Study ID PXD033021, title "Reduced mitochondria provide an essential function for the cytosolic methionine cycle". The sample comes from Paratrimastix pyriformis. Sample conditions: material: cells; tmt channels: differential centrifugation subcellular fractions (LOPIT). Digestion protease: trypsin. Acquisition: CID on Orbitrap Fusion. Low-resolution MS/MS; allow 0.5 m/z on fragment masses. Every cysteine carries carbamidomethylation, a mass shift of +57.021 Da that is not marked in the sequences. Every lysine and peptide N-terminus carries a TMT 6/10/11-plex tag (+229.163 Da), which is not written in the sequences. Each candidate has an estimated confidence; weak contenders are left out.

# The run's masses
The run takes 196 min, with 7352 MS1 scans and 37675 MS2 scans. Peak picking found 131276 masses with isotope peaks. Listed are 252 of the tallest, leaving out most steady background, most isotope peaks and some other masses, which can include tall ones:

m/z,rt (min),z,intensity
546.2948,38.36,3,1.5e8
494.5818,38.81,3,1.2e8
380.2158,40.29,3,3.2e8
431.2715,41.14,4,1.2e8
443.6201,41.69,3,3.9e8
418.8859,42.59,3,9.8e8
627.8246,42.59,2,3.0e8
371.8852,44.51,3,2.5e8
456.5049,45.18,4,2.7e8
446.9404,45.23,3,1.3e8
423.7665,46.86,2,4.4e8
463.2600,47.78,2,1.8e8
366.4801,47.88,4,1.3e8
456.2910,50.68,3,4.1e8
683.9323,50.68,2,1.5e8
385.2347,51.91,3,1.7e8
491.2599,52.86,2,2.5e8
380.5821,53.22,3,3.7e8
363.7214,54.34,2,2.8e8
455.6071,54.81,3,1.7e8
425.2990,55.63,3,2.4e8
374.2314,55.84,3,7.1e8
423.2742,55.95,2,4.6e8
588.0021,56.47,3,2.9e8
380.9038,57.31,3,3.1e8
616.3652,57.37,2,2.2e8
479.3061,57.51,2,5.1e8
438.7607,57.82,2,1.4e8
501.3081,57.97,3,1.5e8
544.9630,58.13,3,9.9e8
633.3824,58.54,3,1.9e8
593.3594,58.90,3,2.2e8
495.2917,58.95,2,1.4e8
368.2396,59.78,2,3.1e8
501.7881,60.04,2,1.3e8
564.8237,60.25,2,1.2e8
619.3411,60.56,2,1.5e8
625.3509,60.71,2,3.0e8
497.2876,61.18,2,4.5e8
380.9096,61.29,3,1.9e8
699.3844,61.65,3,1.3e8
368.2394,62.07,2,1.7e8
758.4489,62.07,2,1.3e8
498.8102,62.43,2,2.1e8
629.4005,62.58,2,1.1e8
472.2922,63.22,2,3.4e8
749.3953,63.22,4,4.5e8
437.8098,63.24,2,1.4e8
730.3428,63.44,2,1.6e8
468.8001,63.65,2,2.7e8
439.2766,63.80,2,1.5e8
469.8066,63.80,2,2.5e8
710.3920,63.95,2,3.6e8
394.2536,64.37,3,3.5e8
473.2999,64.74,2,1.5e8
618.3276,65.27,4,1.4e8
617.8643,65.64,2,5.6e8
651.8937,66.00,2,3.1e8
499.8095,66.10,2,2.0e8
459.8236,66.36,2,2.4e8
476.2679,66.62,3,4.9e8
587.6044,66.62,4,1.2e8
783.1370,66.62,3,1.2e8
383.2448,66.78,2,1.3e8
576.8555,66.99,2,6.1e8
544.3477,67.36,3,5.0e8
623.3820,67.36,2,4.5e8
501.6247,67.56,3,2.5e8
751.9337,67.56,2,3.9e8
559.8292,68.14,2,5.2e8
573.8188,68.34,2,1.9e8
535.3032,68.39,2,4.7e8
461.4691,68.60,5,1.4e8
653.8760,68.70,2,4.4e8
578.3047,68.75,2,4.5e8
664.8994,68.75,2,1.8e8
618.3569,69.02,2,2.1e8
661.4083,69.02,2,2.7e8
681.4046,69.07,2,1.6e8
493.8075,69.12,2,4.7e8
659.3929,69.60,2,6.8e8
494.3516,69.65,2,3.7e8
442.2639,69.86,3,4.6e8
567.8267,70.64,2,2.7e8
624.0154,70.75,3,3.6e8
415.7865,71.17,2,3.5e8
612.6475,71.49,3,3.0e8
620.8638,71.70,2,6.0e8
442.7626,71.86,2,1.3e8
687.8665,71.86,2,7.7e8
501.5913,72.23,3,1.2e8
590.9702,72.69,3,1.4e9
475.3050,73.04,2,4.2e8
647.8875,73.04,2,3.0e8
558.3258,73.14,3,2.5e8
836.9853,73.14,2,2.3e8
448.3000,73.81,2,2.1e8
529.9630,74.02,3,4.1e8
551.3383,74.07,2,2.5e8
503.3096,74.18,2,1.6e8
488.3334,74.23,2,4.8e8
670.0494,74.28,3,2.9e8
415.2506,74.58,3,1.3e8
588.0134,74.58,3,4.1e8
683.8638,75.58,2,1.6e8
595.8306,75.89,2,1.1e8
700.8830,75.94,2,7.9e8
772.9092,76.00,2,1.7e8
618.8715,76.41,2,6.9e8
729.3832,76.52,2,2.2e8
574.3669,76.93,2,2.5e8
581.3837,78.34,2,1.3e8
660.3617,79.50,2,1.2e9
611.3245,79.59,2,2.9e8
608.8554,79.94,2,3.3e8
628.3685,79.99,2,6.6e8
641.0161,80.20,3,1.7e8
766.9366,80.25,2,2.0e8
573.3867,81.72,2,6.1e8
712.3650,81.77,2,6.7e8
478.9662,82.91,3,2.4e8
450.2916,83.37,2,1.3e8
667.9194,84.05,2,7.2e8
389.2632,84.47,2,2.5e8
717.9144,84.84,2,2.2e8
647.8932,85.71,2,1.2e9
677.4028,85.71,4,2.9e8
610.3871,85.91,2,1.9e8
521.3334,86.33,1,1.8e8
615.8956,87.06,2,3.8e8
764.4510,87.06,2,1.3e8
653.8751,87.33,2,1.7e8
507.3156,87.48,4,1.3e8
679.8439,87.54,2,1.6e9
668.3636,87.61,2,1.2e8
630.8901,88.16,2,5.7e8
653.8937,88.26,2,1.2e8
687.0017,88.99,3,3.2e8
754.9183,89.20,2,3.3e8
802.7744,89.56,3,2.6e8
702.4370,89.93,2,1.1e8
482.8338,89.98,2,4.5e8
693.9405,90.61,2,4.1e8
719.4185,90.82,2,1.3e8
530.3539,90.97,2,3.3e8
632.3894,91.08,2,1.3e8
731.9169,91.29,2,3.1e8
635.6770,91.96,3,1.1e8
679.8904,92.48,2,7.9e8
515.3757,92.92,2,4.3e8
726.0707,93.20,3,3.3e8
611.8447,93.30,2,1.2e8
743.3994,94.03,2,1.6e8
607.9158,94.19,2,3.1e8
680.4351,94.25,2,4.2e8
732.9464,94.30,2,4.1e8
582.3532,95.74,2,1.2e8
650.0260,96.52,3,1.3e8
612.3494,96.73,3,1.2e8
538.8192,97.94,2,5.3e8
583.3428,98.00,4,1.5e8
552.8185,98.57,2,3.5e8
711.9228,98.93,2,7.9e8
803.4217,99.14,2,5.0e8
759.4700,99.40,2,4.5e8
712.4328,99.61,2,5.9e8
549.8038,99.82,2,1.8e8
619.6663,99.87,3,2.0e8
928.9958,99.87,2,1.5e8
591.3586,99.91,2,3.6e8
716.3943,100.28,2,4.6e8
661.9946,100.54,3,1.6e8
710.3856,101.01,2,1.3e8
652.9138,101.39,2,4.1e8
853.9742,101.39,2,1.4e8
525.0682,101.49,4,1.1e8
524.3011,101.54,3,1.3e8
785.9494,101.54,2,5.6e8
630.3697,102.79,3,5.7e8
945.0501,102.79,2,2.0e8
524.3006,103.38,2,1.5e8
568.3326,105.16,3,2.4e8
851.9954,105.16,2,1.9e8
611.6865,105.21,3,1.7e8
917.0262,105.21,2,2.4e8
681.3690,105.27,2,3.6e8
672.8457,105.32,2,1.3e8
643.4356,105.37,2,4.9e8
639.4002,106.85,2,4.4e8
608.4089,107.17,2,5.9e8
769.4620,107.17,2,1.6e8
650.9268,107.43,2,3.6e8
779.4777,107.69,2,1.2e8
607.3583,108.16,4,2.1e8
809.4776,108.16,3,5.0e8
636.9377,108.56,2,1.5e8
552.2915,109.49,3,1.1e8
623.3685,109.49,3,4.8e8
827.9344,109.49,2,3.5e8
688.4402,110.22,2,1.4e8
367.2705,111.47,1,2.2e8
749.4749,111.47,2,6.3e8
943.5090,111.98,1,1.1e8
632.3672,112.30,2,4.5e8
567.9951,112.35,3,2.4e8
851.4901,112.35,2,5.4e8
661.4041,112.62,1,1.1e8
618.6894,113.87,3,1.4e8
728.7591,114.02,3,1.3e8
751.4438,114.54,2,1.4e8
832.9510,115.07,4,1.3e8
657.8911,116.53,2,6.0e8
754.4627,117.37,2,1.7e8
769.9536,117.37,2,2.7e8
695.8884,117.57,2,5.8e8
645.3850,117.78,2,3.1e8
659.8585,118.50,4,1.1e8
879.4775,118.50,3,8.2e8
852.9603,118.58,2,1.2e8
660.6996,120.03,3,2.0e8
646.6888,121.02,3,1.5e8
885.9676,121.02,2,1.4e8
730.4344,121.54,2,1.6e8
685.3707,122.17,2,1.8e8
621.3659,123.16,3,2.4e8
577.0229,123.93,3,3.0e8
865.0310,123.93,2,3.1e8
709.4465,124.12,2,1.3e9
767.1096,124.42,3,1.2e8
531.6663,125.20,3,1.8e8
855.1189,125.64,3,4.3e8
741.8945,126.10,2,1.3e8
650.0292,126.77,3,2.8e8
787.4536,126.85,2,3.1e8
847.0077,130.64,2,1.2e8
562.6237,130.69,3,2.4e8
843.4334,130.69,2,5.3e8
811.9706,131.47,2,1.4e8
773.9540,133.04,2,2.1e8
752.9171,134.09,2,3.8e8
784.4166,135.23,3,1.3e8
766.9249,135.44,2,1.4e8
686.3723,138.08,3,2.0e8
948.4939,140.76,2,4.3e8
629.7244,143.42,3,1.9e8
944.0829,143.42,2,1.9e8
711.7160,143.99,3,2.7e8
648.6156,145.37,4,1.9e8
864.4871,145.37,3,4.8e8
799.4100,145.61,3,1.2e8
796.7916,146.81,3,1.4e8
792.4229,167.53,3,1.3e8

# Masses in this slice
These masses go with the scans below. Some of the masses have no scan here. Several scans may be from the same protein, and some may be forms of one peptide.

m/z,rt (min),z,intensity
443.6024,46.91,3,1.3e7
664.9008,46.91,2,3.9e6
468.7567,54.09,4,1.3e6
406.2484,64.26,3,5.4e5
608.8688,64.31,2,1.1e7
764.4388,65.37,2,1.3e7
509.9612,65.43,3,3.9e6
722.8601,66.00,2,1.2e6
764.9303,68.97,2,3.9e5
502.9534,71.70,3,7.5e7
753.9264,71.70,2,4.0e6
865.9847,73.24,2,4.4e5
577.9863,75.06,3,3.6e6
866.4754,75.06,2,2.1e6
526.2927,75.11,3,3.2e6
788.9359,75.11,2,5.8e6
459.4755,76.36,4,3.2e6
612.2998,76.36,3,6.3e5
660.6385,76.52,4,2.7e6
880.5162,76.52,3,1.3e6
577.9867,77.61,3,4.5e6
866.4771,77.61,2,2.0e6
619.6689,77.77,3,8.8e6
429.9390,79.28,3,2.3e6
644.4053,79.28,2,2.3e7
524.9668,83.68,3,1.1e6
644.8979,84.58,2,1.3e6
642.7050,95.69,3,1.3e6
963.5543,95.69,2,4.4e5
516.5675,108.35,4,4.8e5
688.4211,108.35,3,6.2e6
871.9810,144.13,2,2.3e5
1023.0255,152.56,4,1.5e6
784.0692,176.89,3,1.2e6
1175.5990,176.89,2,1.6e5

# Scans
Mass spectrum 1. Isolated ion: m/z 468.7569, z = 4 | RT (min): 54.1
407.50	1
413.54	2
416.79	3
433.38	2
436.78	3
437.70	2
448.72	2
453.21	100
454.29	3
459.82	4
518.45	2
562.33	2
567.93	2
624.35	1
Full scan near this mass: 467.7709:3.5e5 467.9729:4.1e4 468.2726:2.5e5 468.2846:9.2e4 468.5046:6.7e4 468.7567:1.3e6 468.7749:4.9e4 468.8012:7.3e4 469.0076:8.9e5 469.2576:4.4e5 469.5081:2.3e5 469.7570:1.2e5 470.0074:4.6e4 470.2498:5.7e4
Plausible peptides:
1. AAAEAM(ox)NGHVLEGK, about even
Protein: Polyadenylate-binding protein (PAPYR_3454, A0ABQ8UML7), if the peptide is right
Annotation: b7(2+) (453.21) | y3 (562.33)

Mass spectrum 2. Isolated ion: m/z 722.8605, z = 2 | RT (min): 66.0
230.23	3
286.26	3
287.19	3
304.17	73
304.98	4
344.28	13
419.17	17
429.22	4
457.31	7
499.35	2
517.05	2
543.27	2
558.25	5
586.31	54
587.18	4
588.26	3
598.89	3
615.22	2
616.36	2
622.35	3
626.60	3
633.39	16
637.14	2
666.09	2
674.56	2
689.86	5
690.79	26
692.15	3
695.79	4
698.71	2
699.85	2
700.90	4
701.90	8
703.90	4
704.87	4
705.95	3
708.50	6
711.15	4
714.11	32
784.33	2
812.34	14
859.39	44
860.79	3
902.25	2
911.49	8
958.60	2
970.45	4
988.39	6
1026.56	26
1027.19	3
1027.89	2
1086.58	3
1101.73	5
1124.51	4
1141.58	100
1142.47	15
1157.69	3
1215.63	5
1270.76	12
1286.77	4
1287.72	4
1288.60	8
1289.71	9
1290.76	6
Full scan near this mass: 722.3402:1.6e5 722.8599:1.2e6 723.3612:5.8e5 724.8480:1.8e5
Plausible peptides:
1. NLEPEVDDER, almost certain
Protein: Polyadenylate-binding protein (PAPYR_3454, A0ABQ8UML7)
Annotation: y2 (304.17) | b1 (344.28) | y3 (419.17) | a2 (429.22) | b2 (457.31) | b3 (586.31) | b3 isotope (587.18) | y5-18 (615.22) | y5-17 (616.36) | y5 (633.39) | precursor-18(2+) (714.11) | b5 (812.34) | y7 (859.39) | b6 (911.49) | y8-18 (970.45) | y8 (988.39) | b7 (1026.56) | b8-17 (1124.51) | b8 (1141.58) | b8 isotope (1142.47) | b9 (1270.76)

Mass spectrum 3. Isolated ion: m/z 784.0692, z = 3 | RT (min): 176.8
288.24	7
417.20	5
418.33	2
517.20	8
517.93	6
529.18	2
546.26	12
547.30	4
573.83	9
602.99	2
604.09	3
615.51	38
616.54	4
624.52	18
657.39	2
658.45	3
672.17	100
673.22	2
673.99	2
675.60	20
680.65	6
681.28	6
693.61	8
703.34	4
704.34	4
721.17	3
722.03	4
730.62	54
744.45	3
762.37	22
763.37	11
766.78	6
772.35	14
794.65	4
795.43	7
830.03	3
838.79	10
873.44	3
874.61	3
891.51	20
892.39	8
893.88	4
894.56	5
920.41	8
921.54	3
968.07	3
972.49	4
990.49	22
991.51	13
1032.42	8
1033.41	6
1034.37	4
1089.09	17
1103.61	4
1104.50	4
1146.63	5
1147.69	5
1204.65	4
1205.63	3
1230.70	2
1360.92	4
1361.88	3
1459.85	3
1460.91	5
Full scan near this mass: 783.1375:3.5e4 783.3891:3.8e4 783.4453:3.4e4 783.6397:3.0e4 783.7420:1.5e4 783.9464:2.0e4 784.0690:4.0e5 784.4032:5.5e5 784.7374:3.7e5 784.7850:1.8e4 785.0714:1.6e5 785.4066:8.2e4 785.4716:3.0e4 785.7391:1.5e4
Plausible peptides:
1. EMDVSELLTLVESEEELR, almost certain
Protein: Polyadenylate-binding protein (PAPYR_3454, A0ABQ8UML7)
Annotation: y2 (288.24) | y3 (417.20) | y4 (546.26) | y4 isotope (547.30) | b8(2+) (573.83) | y10(2+) (602.99) | b9-18(2+) (615.51) | b9(2+) (624.52) | y5-18 (657.39) | b10-18(2+) (672.17) | b4 (704.34) | b11(2+) (730.62) | y6-18 (744.45) | y6 (762.37) | y6 isotope (763.37) | b13(2+) (838.79) | y7 (891.51) | b6 (920.41) | b6 isotope (921.54) | y8-18 (972.49) | y8 (990.49) | y8 isotope (991.51) | y9 (1103.61) | b8 (1146.63) | y10 (1204.65) | y10 isotope (1205.63) | b11 (1459.85)

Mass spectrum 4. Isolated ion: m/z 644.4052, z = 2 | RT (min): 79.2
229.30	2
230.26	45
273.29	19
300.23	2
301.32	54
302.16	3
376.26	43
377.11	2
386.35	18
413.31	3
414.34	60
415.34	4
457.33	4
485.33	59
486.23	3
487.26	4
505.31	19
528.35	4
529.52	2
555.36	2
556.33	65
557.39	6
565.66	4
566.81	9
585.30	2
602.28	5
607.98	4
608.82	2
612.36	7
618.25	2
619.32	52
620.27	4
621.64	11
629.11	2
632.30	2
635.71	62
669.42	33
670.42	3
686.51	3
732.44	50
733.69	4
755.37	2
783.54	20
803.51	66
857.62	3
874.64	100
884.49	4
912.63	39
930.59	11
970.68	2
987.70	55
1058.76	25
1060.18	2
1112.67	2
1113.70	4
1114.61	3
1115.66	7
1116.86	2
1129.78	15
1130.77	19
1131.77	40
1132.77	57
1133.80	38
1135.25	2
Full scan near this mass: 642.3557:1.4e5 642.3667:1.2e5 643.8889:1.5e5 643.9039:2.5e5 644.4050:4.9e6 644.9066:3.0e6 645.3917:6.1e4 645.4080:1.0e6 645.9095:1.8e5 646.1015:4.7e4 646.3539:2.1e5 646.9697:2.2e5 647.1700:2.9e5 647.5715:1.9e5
Plausible peptides:
1. AIAALNEK, almost certain
Protein: Polyadenylate-binding protein (PAPYR_3454, A0ABQ8UML7)
Annotation: a1 (273.29) | b1 (301.32) | y1 (376.26) | y1 isotope (377.11) | a2 (386.35) | b2 (414.34) | b2 isotope (415.34) | a3 (457.33) | b3 (485.33) | b3 isotope (486.23) | y2-18 (487.26) | y2 (505.31) | a4 (528.35) | b4 (556.33) | b4 isotope (557.39) | y3-17 (602.28) | y3 (619.32) | y3 isotope (620.27) | precursor-18(2+) (635.71) | b5 (669.42) | b5 isotope (670.42) | y4 (732.44) | b6 (783.54) | y5 (803.51) | y6-17 (857.62) | y6 (874.64) | a7 (884.49) | b7 (912.63) | y7 (987.70)

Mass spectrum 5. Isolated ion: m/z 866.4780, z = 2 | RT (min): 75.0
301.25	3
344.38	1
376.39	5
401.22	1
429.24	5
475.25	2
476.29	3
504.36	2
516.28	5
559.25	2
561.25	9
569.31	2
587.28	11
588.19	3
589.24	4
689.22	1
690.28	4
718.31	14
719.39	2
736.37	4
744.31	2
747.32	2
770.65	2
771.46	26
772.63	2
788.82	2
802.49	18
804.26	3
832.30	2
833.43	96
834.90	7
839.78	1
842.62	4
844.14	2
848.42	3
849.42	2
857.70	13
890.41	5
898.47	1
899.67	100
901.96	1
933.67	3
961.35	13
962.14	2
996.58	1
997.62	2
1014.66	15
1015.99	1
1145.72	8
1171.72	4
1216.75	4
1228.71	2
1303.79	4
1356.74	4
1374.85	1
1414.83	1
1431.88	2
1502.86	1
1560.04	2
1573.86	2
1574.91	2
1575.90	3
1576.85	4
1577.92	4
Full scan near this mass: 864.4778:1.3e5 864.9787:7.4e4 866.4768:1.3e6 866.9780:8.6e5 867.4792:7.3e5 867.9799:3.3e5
Plausible peptides:
1. AQSAMN(deam)GAPLGQK, almost certain
Protein: Polyadenylate-binding protein (PAPYR_3454, A0ABQ8UML7)
Annotation: b1 (301.25) | y1 (376.39) | b2 (429.24) | b3 (516.28) | a4 (559.25) | y3 (561.25) | b4 (587.28) | b4 isotope (588.19) | a5 (690.28) | b5 (718.31) | b5 isotope (719.39) | y5 (771.46) | y5 isotope (772.63) | b6 (833.43) | y6 (842.62) | precursor-18(2+) (857.70) | b7 (890.41) | y7 (899.67) | b8 (961.35) | y8 (1014.66) | y9 (1145.72) | b10 (1171.72) | y10 (1216.75) | y11 (1303.79) | b12 (1356.74)

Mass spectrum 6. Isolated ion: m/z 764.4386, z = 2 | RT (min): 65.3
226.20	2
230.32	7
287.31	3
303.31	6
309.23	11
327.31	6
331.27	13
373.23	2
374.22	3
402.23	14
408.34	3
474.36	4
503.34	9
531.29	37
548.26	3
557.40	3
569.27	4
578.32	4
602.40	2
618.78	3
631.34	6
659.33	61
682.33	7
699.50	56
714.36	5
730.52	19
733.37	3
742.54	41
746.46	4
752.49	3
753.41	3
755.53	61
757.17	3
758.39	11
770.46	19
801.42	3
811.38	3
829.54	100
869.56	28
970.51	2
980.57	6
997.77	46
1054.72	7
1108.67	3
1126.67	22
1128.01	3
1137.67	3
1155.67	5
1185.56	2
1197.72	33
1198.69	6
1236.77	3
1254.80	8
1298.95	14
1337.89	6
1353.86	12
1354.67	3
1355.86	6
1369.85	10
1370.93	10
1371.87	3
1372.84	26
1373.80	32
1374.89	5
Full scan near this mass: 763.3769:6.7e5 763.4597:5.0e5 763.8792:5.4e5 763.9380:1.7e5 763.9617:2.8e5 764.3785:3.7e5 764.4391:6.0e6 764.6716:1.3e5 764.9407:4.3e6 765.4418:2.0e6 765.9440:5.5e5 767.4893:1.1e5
Plausible peptides:
1. TAEQVAPQTVVR, almost certain
Protein: Ribosome biogenesis protein RLP24 (PAPYR_8883, A0ABQ8UCE0)
Annotation: a1 (303.31) | b1 (331.27) | y3 (373.23) | a2 (374.22) | b2 (402.23) | y4 (474.36) | a3 (503.34) | b3 (531.29) | y5 (602.40) | a4 (631.34) | b4 (659.33) | y6 (699.50) | a5 (730.52) | y7-18 (752.49) | precursor-18(2+) (755.53) | b5 (758.39) | y7 (770.46) | b6 (829.54) | y8 (869.56) | y9-17 (980.57) | y9 (997.77) | b8 (1054.72) | y10-18 (1108.67) | y10 (1126.67) | b9-18 (1137.67) | b9 (1155.67) | y11 (1197.72) | y11 isotope (1198.69) | b10-18 (1236.77) | b10 (1254.80) | b11 (1353.86) | b11 isotope (1354.67)

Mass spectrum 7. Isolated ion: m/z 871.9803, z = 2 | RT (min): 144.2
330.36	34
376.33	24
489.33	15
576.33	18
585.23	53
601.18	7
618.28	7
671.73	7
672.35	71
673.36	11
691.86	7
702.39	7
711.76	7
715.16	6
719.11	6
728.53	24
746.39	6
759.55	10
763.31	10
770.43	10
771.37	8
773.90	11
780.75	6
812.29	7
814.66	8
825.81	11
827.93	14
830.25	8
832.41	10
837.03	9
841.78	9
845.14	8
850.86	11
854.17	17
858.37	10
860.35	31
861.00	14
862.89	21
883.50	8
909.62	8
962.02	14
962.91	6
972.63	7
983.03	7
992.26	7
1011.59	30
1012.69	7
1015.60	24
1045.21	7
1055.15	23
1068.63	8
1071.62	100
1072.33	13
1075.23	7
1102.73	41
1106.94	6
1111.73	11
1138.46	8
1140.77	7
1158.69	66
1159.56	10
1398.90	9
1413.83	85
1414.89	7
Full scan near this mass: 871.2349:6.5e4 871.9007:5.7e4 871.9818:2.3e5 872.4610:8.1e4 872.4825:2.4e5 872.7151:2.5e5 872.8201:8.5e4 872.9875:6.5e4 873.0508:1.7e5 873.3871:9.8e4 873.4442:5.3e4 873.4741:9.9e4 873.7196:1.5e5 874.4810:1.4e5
Plausible peptides:
1. QEQLPFVSPSAPTL, more likely than not
Protein: Uncharacterized protein (PAPYR_7429, A0ABQ8UD02), if the peptide is right
Annotation: y3 or a1 (330.36) | y6 (585.23) | y7 (672.35) | y7 isotope (673.36) | b4 (728.53) | precursor-18(2+) (862.89) | b6 (972.63) | y10 (1015.60) | b7 (1071.62) | b8-18 (1140.77) | b8 (1158.69) | b8 isotope (1159.56) | b11 (1413.83) | b11 isotope (1414.89)

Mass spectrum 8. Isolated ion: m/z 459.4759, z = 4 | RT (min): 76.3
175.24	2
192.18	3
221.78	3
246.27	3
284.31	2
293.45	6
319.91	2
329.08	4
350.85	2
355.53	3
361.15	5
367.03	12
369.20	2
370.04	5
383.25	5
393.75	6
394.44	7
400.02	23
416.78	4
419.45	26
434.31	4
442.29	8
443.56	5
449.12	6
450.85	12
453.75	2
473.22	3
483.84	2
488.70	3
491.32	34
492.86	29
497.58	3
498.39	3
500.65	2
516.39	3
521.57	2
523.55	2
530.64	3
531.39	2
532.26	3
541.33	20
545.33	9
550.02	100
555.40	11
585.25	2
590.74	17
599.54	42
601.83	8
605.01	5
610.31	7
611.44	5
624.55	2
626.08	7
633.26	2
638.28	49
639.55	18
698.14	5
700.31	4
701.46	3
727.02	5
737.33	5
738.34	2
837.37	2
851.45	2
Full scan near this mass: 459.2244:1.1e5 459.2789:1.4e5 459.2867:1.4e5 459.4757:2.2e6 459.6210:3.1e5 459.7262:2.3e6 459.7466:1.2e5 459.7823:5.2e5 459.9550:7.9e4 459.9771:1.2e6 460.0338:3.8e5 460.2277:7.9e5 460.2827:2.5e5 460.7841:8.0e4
Plausible peptides:
1. GFGFVNFHDSDHAR, almost certain
Protein: Polyadenylate-binding protein (PAPYR_3454, A0ABQ8UML7)
Annotation: y1 (175.24) | y2 (246.27) | y9(3+) (367.03) | y3 (383.25) | y10(3+) (400.02) | y7(2+) (419.45) | b2 (434.31) | b3 (491.32) | y8(2+) (492.86) | y9(2+) (550.02) | y5 (585.25) | y10-17(2+) or y10-18(2+) (590.74) | y10(2+) (599.54) | b4 (638.28) | y6 (700.31) | b5 (737.33) | b5 isotope (738.34) | y7 (837.37) | b6 (851.45)

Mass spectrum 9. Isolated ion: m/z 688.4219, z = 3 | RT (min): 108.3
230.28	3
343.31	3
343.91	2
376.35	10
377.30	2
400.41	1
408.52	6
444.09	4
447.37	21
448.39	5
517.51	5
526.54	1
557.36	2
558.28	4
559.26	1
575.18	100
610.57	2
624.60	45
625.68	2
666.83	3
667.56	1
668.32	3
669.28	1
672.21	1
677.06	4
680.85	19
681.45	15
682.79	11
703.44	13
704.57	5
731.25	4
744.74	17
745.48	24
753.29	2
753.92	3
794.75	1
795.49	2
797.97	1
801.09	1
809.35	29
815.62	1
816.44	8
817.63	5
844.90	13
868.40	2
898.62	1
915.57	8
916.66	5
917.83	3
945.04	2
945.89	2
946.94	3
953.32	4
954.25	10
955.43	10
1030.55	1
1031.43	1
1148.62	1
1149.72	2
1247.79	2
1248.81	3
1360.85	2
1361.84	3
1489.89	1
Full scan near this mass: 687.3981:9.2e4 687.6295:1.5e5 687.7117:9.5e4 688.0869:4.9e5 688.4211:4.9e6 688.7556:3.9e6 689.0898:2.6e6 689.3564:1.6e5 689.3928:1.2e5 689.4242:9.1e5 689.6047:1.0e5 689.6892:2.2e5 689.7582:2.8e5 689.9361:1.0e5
Plausible peptides:
1. VKEAFDVLQQAK, almost certain
Protein: Polyadenylate-binding protein (PAPYR_3454, A0ABQ8UML7)
Annotation: y1 (376.35) | y1 isotope (377.30) | b4(2+) (444.09) | y2 (447.37) | y2 isotope (448.39) | b5(2+) (517.51) | y3-18 (557.36) | y3-17 (558.28) | y3-17 isotope (559.26) | y3 or b6(2+) (575.18) | b7(2+) (624.60) | precursor-18(3+) (682.79) | y4 (703.44) | y4 isotope (704.57) | b9(2+) (744.74) | b10(2+) (809.35) | y5 (816.44) | y5 isotope (817.63) | b11(2+) (844.90) | y6 (915.57) | y6 isotope (916.66) | b7 (1247.79) | y9 (1248.81) | b8 (1360.85)

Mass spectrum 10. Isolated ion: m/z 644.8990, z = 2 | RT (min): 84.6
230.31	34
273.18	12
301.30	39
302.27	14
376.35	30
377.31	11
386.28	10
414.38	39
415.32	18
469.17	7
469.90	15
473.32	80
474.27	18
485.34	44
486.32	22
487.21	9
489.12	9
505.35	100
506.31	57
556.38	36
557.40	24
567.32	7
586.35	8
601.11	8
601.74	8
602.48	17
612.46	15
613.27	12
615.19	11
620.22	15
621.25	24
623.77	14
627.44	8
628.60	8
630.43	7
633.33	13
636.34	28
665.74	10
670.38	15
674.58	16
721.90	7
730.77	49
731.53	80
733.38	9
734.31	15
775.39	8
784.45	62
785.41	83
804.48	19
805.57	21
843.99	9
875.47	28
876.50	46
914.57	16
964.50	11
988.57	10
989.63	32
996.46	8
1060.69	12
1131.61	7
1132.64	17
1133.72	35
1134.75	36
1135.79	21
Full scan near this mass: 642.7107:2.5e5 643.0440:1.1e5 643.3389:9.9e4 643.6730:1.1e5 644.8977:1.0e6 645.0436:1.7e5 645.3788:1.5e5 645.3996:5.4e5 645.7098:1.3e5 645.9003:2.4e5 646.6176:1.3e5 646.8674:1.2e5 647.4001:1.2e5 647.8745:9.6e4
Compared with scan 4, this peptide measures about 0.99 Da heavier. Shared peaks include that scan's b1, b2, b3, b4, y1 and y2.
Plausible peptides:
1. AIAALN(deam)EK, almost certain
Protein: Polyadenylate-binding protein (PAPYR_3454, A0ABQ8UML7)
Annotation: a1 (273.18) | b1 (301.30) | y1 (376.35) | a2 (386.28) | b2 (414.38) | b3 (485.34) | y2 (505.35) | b4 (556.38) | y3 (620.22) | y4 (733.38) | b6 (784.45) | y5 (804.48) | y6 (875.47) | y7 (988.57)

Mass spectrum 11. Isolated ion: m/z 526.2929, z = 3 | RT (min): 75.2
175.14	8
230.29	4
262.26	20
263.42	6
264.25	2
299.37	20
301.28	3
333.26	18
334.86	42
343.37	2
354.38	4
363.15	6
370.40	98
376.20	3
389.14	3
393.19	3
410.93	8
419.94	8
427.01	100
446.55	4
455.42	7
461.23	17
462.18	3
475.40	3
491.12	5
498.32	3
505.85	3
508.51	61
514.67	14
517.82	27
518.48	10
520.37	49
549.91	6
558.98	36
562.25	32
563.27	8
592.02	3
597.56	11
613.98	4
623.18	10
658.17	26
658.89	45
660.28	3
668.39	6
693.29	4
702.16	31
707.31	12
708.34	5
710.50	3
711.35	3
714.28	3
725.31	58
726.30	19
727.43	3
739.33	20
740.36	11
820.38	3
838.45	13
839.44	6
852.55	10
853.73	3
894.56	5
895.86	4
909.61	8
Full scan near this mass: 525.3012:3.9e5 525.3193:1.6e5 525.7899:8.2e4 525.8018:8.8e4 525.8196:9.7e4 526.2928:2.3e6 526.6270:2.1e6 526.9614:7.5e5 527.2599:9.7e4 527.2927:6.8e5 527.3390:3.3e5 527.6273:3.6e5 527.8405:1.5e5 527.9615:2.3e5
Plausible peptides:
1. APQAAALYTQASR, almost certain
Protein: Inositol 5-phosphatase 1 (PAPYR_5966, A0ABQ8UG99)
Annotation: y1 (175.14) | y2 (262.26) | b4(2+) (299.37) | b1 (301.28) | y3 (333.26) | b5(2+) (334.86) | y6(2+) (363.15) | b6(2+) or a2 (370.40) | y7(2+) (419.94) | b7(2+) (427.01) | y8(2+) (455.42) | y4 (461.23) | y4 isotope (462.18) | a3 (498.32) | b8(2+) (508.51) | precursor-18(3+) (520.37) | b9(2+) (558.98) | y5 (562.25) | y5 isotope (563.27) | b4 (597.56) | b10(2+) (623.18) | b5 (668.39) | b12(2+) (702.16) | y6-18 (707.31) | y6 (725.31) | y6 isotope (726.30) | b6 (739.33) | b6 isotope (740.36) | y7 (838.45) | y7 isotope (839.44) | b7 (852.55) | b7 isotope (853.73) | y8 (909.61)

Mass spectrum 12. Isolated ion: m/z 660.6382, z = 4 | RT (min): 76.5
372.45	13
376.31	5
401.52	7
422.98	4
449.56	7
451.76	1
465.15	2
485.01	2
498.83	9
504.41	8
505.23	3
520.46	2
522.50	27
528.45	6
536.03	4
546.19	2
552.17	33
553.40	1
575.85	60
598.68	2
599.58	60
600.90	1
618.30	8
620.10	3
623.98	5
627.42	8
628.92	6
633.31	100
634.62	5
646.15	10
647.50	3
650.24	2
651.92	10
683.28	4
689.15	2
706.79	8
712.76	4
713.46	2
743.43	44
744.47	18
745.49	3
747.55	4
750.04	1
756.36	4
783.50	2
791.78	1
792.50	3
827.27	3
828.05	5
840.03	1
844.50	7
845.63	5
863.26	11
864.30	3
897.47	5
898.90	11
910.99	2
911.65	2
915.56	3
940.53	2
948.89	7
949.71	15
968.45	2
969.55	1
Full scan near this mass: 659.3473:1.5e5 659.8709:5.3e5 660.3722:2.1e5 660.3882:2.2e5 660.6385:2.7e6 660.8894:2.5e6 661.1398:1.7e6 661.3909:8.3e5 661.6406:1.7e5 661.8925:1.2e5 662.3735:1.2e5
Plausible peptides:
1. KVDTPAPATATAAAATPAAQK, almost certain
Protein: peptidylprolyl isomerase (PAPYR_10369, A0ABQ8UDE8)
Annotation: y5(2+) (372.45) | y1 (376.31) | y2 (504.41) | y2 isotope (505.23) | y4 (646.15) | y5 (743.43) | y5 isotope (744.47) | y6 (844.50) | y6 isotope (845.63) | b14(2+) (863.26) | b15(2+) (898.90) | y7 (915.56)

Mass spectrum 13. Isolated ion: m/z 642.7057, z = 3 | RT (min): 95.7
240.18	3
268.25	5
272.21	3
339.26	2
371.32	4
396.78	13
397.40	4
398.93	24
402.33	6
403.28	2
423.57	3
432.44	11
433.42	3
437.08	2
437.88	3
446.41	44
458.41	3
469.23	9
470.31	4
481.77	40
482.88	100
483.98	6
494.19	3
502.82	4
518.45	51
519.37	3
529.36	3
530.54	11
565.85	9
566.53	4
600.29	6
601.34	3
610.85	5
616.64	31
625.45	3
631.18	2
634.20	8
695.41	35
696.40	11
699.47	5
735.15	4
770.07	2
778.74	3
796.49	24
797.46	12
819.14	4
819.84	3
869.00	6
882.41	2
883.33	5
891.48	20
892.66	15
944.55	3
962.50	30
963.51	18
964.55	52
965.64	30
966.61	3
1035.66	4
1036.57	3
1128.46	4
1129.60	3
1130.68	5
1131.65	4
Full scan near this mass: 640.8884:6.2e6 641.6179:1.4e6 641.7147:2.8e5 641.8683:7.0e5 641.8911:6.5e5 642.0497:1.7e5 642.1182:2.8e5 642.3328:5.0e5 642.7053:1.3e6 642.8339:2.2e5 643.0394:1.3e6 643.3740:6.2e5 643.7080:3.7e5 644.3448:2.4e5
Plausible peptides:
1. PAAPEPVAPAPVAASVPR, almost certain
Protein: Polyadenylate-binding protein (PAPYR_3454, A0ABQ8UML7)
Annotation: y2 (272.21) | y3 (371.32) | b6(2+) (396.78) | y8(2+) (398.93) | b7(2+) (446.41) | b3 (469.23) | b3 isotope (470.31) | b8(2+) (481.77) | y10(2+) (482.88) | y11(2+) (518.45) | y5 (529.36) | b9(2+) (530.54) | b10(2+) (565.85) | y6 (600.29) | y13(2+) (616.64) | b5 (695.41) | b5 isotope (696.40) | y8 (796.49) | y8 isotope (797.46) | b7 (891.48) | b8-18 (944.55) | b8 (962.50) | b8 isotope (963.51) | y10 (964.55) | y10 isotope (965.64) | y11 (1035.66) | y11 isotope (1036.57) | b10 (1130.68) | b10 isotope (1131.65)

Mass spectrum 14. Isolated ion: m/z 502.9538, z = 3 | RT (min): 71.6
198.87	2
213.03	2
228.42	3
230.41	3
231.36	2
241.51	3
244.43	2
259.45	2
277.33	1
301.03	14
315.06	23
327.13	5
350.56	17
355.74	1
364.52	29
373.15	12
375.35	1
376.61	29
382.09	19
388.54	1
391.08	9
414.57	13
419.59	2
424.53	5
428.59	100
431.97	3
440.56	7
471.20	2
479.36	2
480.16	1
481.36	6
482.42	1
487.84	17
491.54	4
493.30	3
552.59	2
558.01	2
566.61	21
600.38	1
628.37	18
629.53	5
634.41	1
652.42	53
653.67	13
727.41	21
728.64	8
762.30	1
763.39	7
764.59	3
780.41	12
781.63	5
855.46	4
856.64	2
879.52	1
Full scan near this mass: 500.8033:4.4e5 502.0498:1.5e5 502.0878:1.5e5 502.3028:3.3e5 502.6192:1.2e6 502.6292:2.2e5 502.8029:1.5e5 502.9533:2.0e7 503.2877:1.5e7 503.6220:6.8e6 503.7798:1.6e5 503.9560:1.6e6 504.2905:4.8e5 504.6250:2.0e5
Plausible peptides:
1. GHGFVQFEK, almost certain
Protein: Polyadenylate-binding protein (PAPYR_3454, A0ABQ8UML7)
Annotation: b4(2+) (315.06) | b5(2+) (364.52) | y4(2+) (391.08) | b6(2+) (428.59) | y5(2+) (440.56) | b3 (481.36) | b3 isotope (482.42) | b8(2+) (566.61) | b4 (628.37) | b4 isotope (629.53) | y3 (652.42) | b5 (727.41) | y4 (780.41) | b6 (855.46) | b6 isotope (856.64) | y5 (879.52)

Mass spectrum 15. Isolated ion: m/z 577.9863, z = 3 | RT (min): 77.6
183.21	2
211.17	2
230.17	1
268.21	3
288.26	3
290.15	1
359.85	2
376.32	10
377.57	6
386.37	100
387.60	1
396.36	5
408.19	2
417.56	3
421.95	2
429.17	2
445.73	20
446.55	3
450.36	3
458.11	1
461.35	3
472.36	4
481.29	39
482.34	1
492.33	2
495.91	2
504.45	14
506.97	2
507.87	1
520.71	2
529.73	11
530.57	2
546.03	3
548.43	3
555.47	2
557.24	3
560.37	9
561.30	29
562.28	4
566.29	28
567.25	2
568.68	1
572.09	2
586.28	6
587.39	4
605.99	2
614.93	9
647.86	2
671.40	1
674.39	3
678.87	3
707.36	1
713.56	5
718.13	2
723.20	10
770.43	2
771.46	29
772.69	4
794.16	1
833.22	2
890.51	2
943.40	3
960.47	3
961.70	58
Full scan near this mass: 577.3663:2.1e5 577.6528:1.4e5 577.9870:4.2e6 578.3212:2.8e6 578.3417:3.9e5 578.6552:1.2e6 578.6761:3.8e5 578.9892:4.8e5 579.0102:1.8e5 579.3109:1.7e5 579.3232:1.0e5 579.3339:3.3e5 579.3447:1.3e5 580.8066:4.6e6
The same neutral mass as scan 5, at another charge, but 3 min later. Shared peaks include that scan's b8, y1, y3 and y5.
Plausible peptides:
1. AQSAMN(deam)GAPLGQK, almost certain
Protein: Polyadenylate-binding protein (PAPYR_3454, A0ABQ8UML7)
Annotation: y1 (376.32) | y5(2+) (386.37) | b7(2+) (445.73) | y7(2+) (450.36) | b8(2+) (481.29) | y2 (504.45) | b9(2+) (529.73) | y3 (561.30) | y3 isotope (562.28) | b11(2+) (614.93) | y4 (674.39) | b12(2+) (678.87) | y5 (771.46) | b8 (961.70)

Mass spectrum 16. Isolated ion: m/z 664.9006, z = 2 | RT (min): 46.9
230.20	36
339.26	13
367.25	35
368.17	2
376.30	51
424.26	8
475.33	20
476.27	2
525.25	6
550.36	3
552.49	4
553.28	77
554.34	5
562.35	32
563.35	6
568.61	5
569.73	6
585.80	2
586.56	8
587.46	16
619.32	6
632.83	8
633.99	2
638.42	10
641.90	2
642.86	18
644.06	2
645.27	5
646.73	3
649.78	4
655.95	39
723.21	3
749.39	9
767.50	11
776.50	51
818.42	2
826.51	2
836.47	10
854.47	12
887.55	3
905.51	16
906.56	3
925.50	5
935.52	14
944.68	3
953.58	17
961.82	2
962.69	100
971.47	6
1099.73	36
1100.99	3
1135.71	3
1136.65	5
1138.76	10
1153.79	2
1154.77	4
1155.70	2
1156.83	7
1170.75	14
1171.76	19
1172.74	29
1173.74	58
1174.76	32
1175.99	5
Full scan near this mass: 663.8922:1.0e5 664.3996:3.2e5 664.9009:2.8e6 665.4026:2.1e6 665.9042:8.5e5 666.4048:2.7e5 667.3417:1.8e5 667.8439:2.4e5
Plausible peptides:
1. HGEITSVK, almost certain
Protein: Polyadenylate-binding protein (PAPYR_3454, A0ABQ8UML7)
Annotation: a1 (339.26) | b1 (367.25) | b1 isotope (368.17) | y1 (376.30) | b2 (424.26) | y2 (475.33) | y2 isotope (476.27) | a3 (525.25) | b3 (553.28) | b3 isotope (554.34) | y3 (562.35) | y3 isotope (563.35) | a4 (638.42) | precursor-18(2+) (655.95) | b5-18 (749.39) | b5 (767.50) | y5 (776.50) | a6 (826.51) | b6-18 (836.47) | b6 (854.47) | y6-18 (887.55) | y6 (905.51) | y6 isotope (906.56) | a7 (925.50) | b7-18 (935.52) | y7-18 (944.68) | b7 (953.58) | y7 (962.69)

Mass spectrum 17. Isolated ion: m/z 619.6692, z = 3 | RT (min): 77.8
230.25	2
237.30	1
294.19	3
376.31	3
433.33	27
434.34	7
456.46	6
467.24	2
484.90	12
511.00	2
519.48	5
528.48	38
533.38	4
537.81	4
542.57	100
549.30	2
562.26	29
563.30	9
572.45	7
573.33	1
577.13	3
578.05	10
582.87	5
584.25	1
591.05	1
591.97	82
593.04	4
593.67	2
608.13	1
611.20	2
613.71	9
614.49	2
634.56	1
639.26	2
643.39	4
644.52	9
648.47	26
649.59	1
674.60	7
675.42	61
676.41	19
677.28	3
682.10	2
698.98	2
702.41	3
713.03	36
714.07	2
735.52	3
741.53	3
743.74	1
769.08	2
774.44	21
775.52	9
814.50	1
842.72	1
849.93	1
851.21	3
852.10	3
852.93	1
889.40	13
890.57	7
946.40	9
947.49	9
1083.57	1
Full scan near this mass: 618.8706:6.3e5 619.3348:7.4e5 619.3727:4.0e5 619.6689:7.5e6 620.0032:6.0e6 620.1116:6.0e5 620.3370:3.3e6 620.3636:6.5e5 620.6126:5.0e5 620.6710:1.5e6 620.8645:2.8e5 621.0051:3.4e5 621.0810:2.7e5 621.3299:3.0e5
Plausible peptides:
1. AAAEAMN(deam)GHVLEGK, more likely than not
Protein: Polyadenylate-binding protein (PAPYR_3454, A0ABQ8UML7), if the peptide is right
Annotation: y1 (376.31) | y2 (433.33) | y2 isotope (434.34) | y6(2+) (456.46) | y7(2+) (484.90) | y8(2+) or b9(2+) (542.57) | y3 (562.26) | y3 isotope (563.30) | b4 (572.45) | b4 isotope (573.33) | b10-18(2+) (582.87) | b10(2+) (591.97) | precursor-18(3+) (613.71) | b11(2+) (648.47) | y4 (675.42) | y4 isotope (676.41) | b12(2+) (713.03) | b13(2+) (741.53) | y5 or b6 (774.44) | b7 (889.40) | b7 isotope (890.57) | b8 (946.40)

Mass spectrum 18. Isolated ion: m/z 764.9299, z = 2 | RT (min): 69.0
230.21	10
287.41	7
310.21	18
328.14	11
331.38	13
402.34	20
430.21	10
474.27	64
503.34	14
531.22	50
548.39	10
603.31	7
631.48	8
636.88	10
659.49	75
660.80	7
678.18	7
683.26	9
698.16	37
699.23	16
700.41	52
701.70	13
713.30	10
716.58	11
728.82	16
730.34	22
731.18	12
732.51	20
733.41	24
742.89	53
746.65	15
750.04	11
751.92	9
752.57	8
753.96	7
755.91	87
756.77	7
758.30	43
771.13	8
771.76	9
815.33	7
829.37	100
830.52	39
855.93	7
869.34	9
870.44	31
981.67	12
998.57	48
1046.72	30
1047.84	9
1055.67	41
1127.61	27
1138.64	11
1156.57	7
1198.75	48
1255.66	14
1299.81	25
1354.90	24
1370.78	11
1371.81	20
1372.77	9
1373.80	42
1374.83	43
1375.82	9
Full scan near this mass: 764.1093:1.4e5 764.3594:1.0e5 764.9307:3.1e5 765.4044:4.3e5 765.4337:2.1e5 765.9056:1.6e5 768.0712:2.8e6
Relative to scan 6, this peptide measures about 0.98 Da heavier. Shared peaks include scan 6's b1, b2, b3, b4, b5, b6 and y4.
Plausible peptides:
1. TAEQVAPQ(deam)TVVR, almost certain
Protein: Ribosome biogenesis protein RLP24 (PAPYR_8883, A0ABQ8UCE0)
Annotation: b1 (331.38) | b2 (402.34) | y4 (474.27) | a3 (503.34) | b3 (531.22) | y5 (603.31) | a4 (631.48) | b4 (659.49) | y6 (700.41) | a5 (730.34) | precursor-18(2+) (755.91) | b5 (758.30) | b6 (829.37) | b6 isotope (830.52) | y8 (870.44) | y9 (998.57) | b8 (1055.67) | y10 (1127.61) | b9-18 (1138.64) | b9 (1156.57) | y11 (1198.75) | b10 (1255.66) | b11 (1354.90)

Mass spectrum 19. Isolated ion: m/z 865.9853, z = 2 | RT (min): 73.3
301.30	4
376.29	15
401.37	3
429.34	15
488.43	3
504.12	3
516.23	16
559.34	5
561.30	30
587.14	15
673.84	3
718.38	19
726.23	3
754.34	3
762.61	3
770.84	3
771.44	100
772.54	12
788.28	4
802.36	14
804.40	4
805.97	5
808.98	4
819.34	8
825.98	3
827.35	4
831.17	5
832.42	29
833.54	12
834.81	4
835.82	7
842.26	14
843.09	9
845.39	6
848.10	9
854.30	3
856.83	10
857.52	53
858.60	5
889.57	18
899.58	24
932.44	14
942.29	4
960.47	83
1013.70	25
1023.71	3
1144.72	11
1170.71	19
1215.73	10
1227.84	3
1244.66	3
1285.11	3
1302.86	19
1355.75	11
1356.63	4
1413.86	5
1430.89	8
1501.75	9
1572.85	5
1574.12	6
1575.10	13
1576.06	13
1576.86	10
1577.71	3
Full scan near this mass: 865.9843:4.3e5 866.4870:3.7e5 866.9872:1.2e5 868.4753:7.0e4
Against scan 15, this peptide measures about 0.98 Da lighter. The peaks in common include that scan's y1, y3 and y5.
Plausible peptides:
1. AQSAMNGAPLGQK, almost certain
Protein: Polyadenylate-binding protein (PAPYR_3454, A0ABQ8UML7)
Annotation: b1 (301.30) | y1 (376.29) | a2 (401.37) | b2 (429.34) | a3 (488.43) | b3 (516.23) | a4 (559.34) | y3 (561.30) | b4 (587.14) | b5 (718.38) | y5-17 (754.34) | y5 (771.44) | y5 isotope (772.54) | a6 (804.40) | b6 (832.42) | b6 isotope (833.54) | y6 (842.26) | y6 isotope (843.09) | precursor-18(2+) (856.83) | b7 (889.57) | y7 (899.58) | a8 (932.44) | b8 (960.47) | y8 (1013.70) | y9 (1144.72) | b10 (1170.71) | y10 (1215.73) | b11 (1227.84) | y11 (1302.86) | b12 (1355.75) | b12 isotope (1356.63) | y12-17 (1413.86) | y12 (1430.89)

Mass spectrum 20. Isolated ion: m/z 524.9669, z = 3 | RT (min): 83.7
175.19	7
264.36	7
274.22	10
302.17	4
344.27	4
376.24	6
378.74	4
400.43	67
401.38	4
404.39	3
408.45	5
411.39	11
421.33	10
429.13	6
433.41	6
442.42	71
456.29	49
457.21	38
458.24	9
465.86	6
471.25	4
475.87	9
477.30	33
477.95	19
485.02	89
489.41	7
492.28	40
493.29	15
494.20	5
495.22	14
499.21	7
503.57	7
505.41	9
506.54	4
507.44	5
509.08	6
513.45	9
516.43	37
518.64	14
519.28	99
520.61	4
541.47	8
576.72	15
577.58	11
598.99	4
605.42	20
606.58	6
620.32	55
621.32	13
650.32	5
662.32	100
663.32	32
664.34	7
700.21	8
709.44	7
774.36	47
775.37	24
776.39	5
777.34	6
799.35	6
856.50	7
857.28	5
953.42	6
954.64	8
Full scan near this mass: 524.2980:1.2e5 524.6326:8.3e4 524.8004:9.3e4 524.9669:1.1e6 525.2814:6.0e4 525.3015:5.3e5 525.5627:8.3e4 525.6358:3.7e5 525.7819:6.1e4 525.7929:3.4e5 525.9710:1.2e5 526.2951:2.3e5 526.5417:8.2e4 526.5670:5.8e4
Plausible peptides:
1. NIYPGHGIAFVR, almost certain
Protein: Ribosome biogenesis protein RLP24 (PAPYR_8883, A0ABQ8UCE0)
Annotation: y1 (175.19) | y2 (274.22) | b1 (344.27) | y7(2+) (400.43) | y3 (421.33) | b6(2+) (456.29) | b7-18(2+) (475.87) | y9(2+) (477.30) | b7(2+) (485.02) | y4 (492.28) | y4 isotope (493.29) | precursor-18(3+) (519.28) | b8(2+) (541.47) | b9(2+) (576.72) | y5 (605.42) | y5 isotope (606.58) | b3 (620.32) | b3 isotope (621.32) | b10(2+) (650.32) | y6 (662.32) | y6 isotope (663.32) | b5 (774.36) | b5 isotope (775.37) | y7 (799.35) | y8 (856.50) | y9 (953.42)

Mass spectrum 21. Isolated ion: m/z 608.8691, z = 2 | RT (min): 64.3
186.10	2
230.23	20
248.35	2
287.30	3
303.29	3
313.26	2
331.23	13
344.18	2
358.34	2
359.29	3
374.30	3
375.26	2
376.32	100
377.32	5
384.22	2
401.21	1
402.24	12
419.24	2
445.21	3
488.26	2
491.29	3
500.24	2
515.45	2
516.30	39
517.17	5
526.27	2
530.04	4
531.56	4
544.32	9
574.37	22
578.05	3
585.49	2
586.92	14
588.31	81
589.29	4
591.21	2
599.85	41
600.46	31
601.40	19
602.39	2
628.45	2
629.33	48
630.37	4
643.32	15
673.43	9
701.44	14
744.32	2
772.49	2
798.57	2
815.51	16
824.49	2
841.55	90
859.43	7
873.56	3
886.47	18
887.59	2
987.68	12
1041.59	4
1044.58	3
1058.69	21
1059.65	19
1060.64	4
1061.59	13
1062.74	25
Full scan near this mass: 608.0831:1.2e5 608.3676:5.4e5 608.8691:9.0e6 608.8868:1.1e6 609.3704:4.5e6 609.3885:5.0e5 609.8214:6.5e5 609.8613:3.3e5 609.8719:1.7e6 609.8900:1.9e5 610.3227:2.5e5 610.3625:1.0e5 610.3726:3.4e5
Plausible peptides:
1. TANLPDK, almost certain
Protein: Inositol 5-phosphatase 1 (PAPYR_5966, A0ABQ8UG99)
Annotation: a1 (303.29) | b1 (331.23) | y1-18 (358.34) | y1-17 (359.29) | a2 (374.30) | y1 (376.32) | y1 isotope (377.32) | b2-18 (384.22) | b2 (402.24) | a3 (488.26) | y2 (491.29) | b3 (516.30) | b3 isotope (517.17) | y3 (588.31) | y3 isotope (589.29) | precursor-18(2+) (599.85) | b4 (629.33) | b4 isotope (630.37) | y4 (701.44) | y5 (815.51) | b6-17 (824.49) | b6 (841.55) | y6 (886.47) | y6 isotope (887.59)

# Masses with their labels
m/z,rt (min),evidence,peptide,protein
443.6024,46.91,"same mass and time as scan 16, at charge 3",HGEITSVK,Polyadenylate-binding protein (A0ABQ8UML7)
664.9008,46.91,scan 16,HGEITSVK,Polyadenylate-binding protein (A0ABQ8UML7)
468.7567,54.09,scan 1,AAAEAM(ox)NGHVLEGK (uncertain),"Polyadenylate-binding protein (A0ABQ8UML7), if the peptide is right"
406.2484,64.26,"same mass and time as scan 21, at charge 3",TANLPDK,Inositol 5-phosphatase 1 (A0ABQ8UG99)
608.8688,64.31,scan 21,TANLPDK,Inositol 5-phosphatase 1 (A0ABQ8UG99)
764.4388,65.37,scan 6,TAEQVAPQTVVR,Ribosome biogenesis protein RLP24 (A0ABQ8UCE0)
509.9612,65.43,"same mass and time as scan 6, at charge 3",TAEQVAPQTVVR,Ribosome biogenesis protein RLP24 (A0ABQ8UCE0)
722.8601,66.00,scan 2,NLEPEVDDER,Polyadenylate-binding protein (A0ABQ8UML7)
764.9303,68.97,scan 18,TAEQVAPQ(deam)TVVR,Ribosome biogenesis protein RLP24 (A0ABQ8UCE0)
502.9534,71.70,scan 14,GHGFVQFEK,Polyadenylate-binding protein (A0ABQ8UML7)
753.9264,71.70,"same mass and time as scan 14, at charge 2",GHGFVQFEK,Polyadenylate-binding protein (A0ABQ8UML7)
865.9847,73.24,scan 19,AQSAMNGAPLGQK,Polyadenylate-binding protein (A0ABQ8UML7)
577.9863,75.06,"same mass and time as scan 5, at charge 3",AQSAMN(deam)GAPLGQK,Polyadenylate-binding protein (A0ABQ8UML7)
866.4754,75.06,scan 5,AQSAMN(deam)GAPLGQK,Polyadenylate-binding protein (A0ABQ8UML7)
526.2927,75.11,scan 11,APQAAALYTQASR,Inositol 5-phosphatase 1 (A0ABQ8UG99)
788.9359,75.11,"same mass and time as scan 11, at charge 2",APQAAALYTQASR,Inositol 5-phosphatase 1 (A0ABQ8UG99)
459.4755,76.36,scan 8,GFGFVNFHDSDHAR,Polyadenylate-binding protein (A0ABQ8UML7)
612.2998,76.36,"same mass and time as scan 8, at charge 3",GFGFVNFHDSDHAR,Polyadenylate-binding protein (A0ABQ8UML7)
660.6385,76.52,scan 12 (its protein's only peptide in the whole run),KVDTPAPATATAAAATPAAQK,peptidylprolyl isomerase (A0ABQ8UDE8) (rests on one peptide)
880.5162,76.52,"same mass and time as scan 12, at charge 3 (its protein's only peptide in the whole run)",KVDTPAPATATAAAATPAAQK,peptidylprolyl isomerase (A0ABQ8UDE8) (rests on one peptide)
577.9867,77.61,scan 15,AQSAMN(deam)GAPLGQK,Polyadenylate-binding protein (A0ABQ8UML7)
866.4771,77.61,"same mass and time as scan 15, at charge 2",AQSAMN(deam)GAPLGQK,Polyadenylate-binding protein (A0ABQ8UML7)
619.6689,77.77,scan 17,AAAEAMN(deam)GHVLEGK (uncertain),"Polyadenylate-binding protein (A0ABQ8UML7), if the peptide is right"
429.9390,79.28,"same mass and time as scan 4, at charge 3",AIAALNEK,Polyadenylate-binding protein (A0ABQ8UML7)
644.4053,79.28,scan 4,AIAALNEK,Polyadenylate-binding protein (A0ABQ8UML7)
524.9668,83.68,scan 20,NIYPGHGIAFVR,Ribosome biogenesis protein RLP24 (A0ABQ8UCE0)
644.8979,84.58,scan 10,AIAALN(deam)EK,Polyadenylate-binding protein (A0ABQ8UML7)
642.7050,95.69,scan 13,PAAPEPVAPAPVAASVPR,Polyadenylate-binding protein (A0ABQ8UML7)
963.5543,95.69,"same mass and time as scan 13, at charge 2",PAAPEPVAPAPVAASVPR,Polyadenylate-binding protein (A0ABQ8UML7)
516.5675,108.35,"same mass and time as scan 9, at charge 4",VKEAFDVLQQAK,Polyadenylate-binding protein (A0ABQ8UML7)
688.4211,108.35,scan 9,VKEAFDVLQQAK,Polyadenylate-binding protein (A0ABQ8UML7)
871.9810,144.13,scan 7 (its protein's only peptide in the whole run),QEQLPFVSPSAPTL (uncertain),"Uncharacterized protein (A0ABQ8UD02), if the peptide is right (rests on one peptide)"
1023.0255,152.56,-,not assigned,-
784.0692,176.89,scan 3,EMDVSELLTLVESEEELR,Polyadenylate-binding protein (A0ABQ8UML7)
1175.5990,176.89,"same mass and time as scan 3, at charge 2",EMDVSELLTLVESEEELR,Polyadenylate-binding protein (A0ABQ8UML7)

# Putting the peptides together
- Scans 2, 3, 4, 5, 8, 9, 10, 13, 14, 15, 16 and 19: 9 peptides of Polyadenylate-binding protein (PAPYR_3454, A0ABQ8UML7). These scans cover residues 666-674, 681-688, 754-767, 814-823, 831-838, 864-876, 1003-1020, 1067-1084 and 1087-1098 of its 1102 residues. Scans 1 and 17 may belong here too.
- Scans 6, 18 and 20: 2 peptides of Ribosome biogenesis protein RLP24 (PAPYR_8883, A0ABQ8UCE0). These scans cover residues 12-23 and 154-165 of its 193 residues.
- Scans 11 and 21: 2 peptides of Inositol 5-phosphatase 1 (PAPYR_5966, A0ABQ8UG99). These scans cover residues 192-198 and 240-252 of its 803 residues.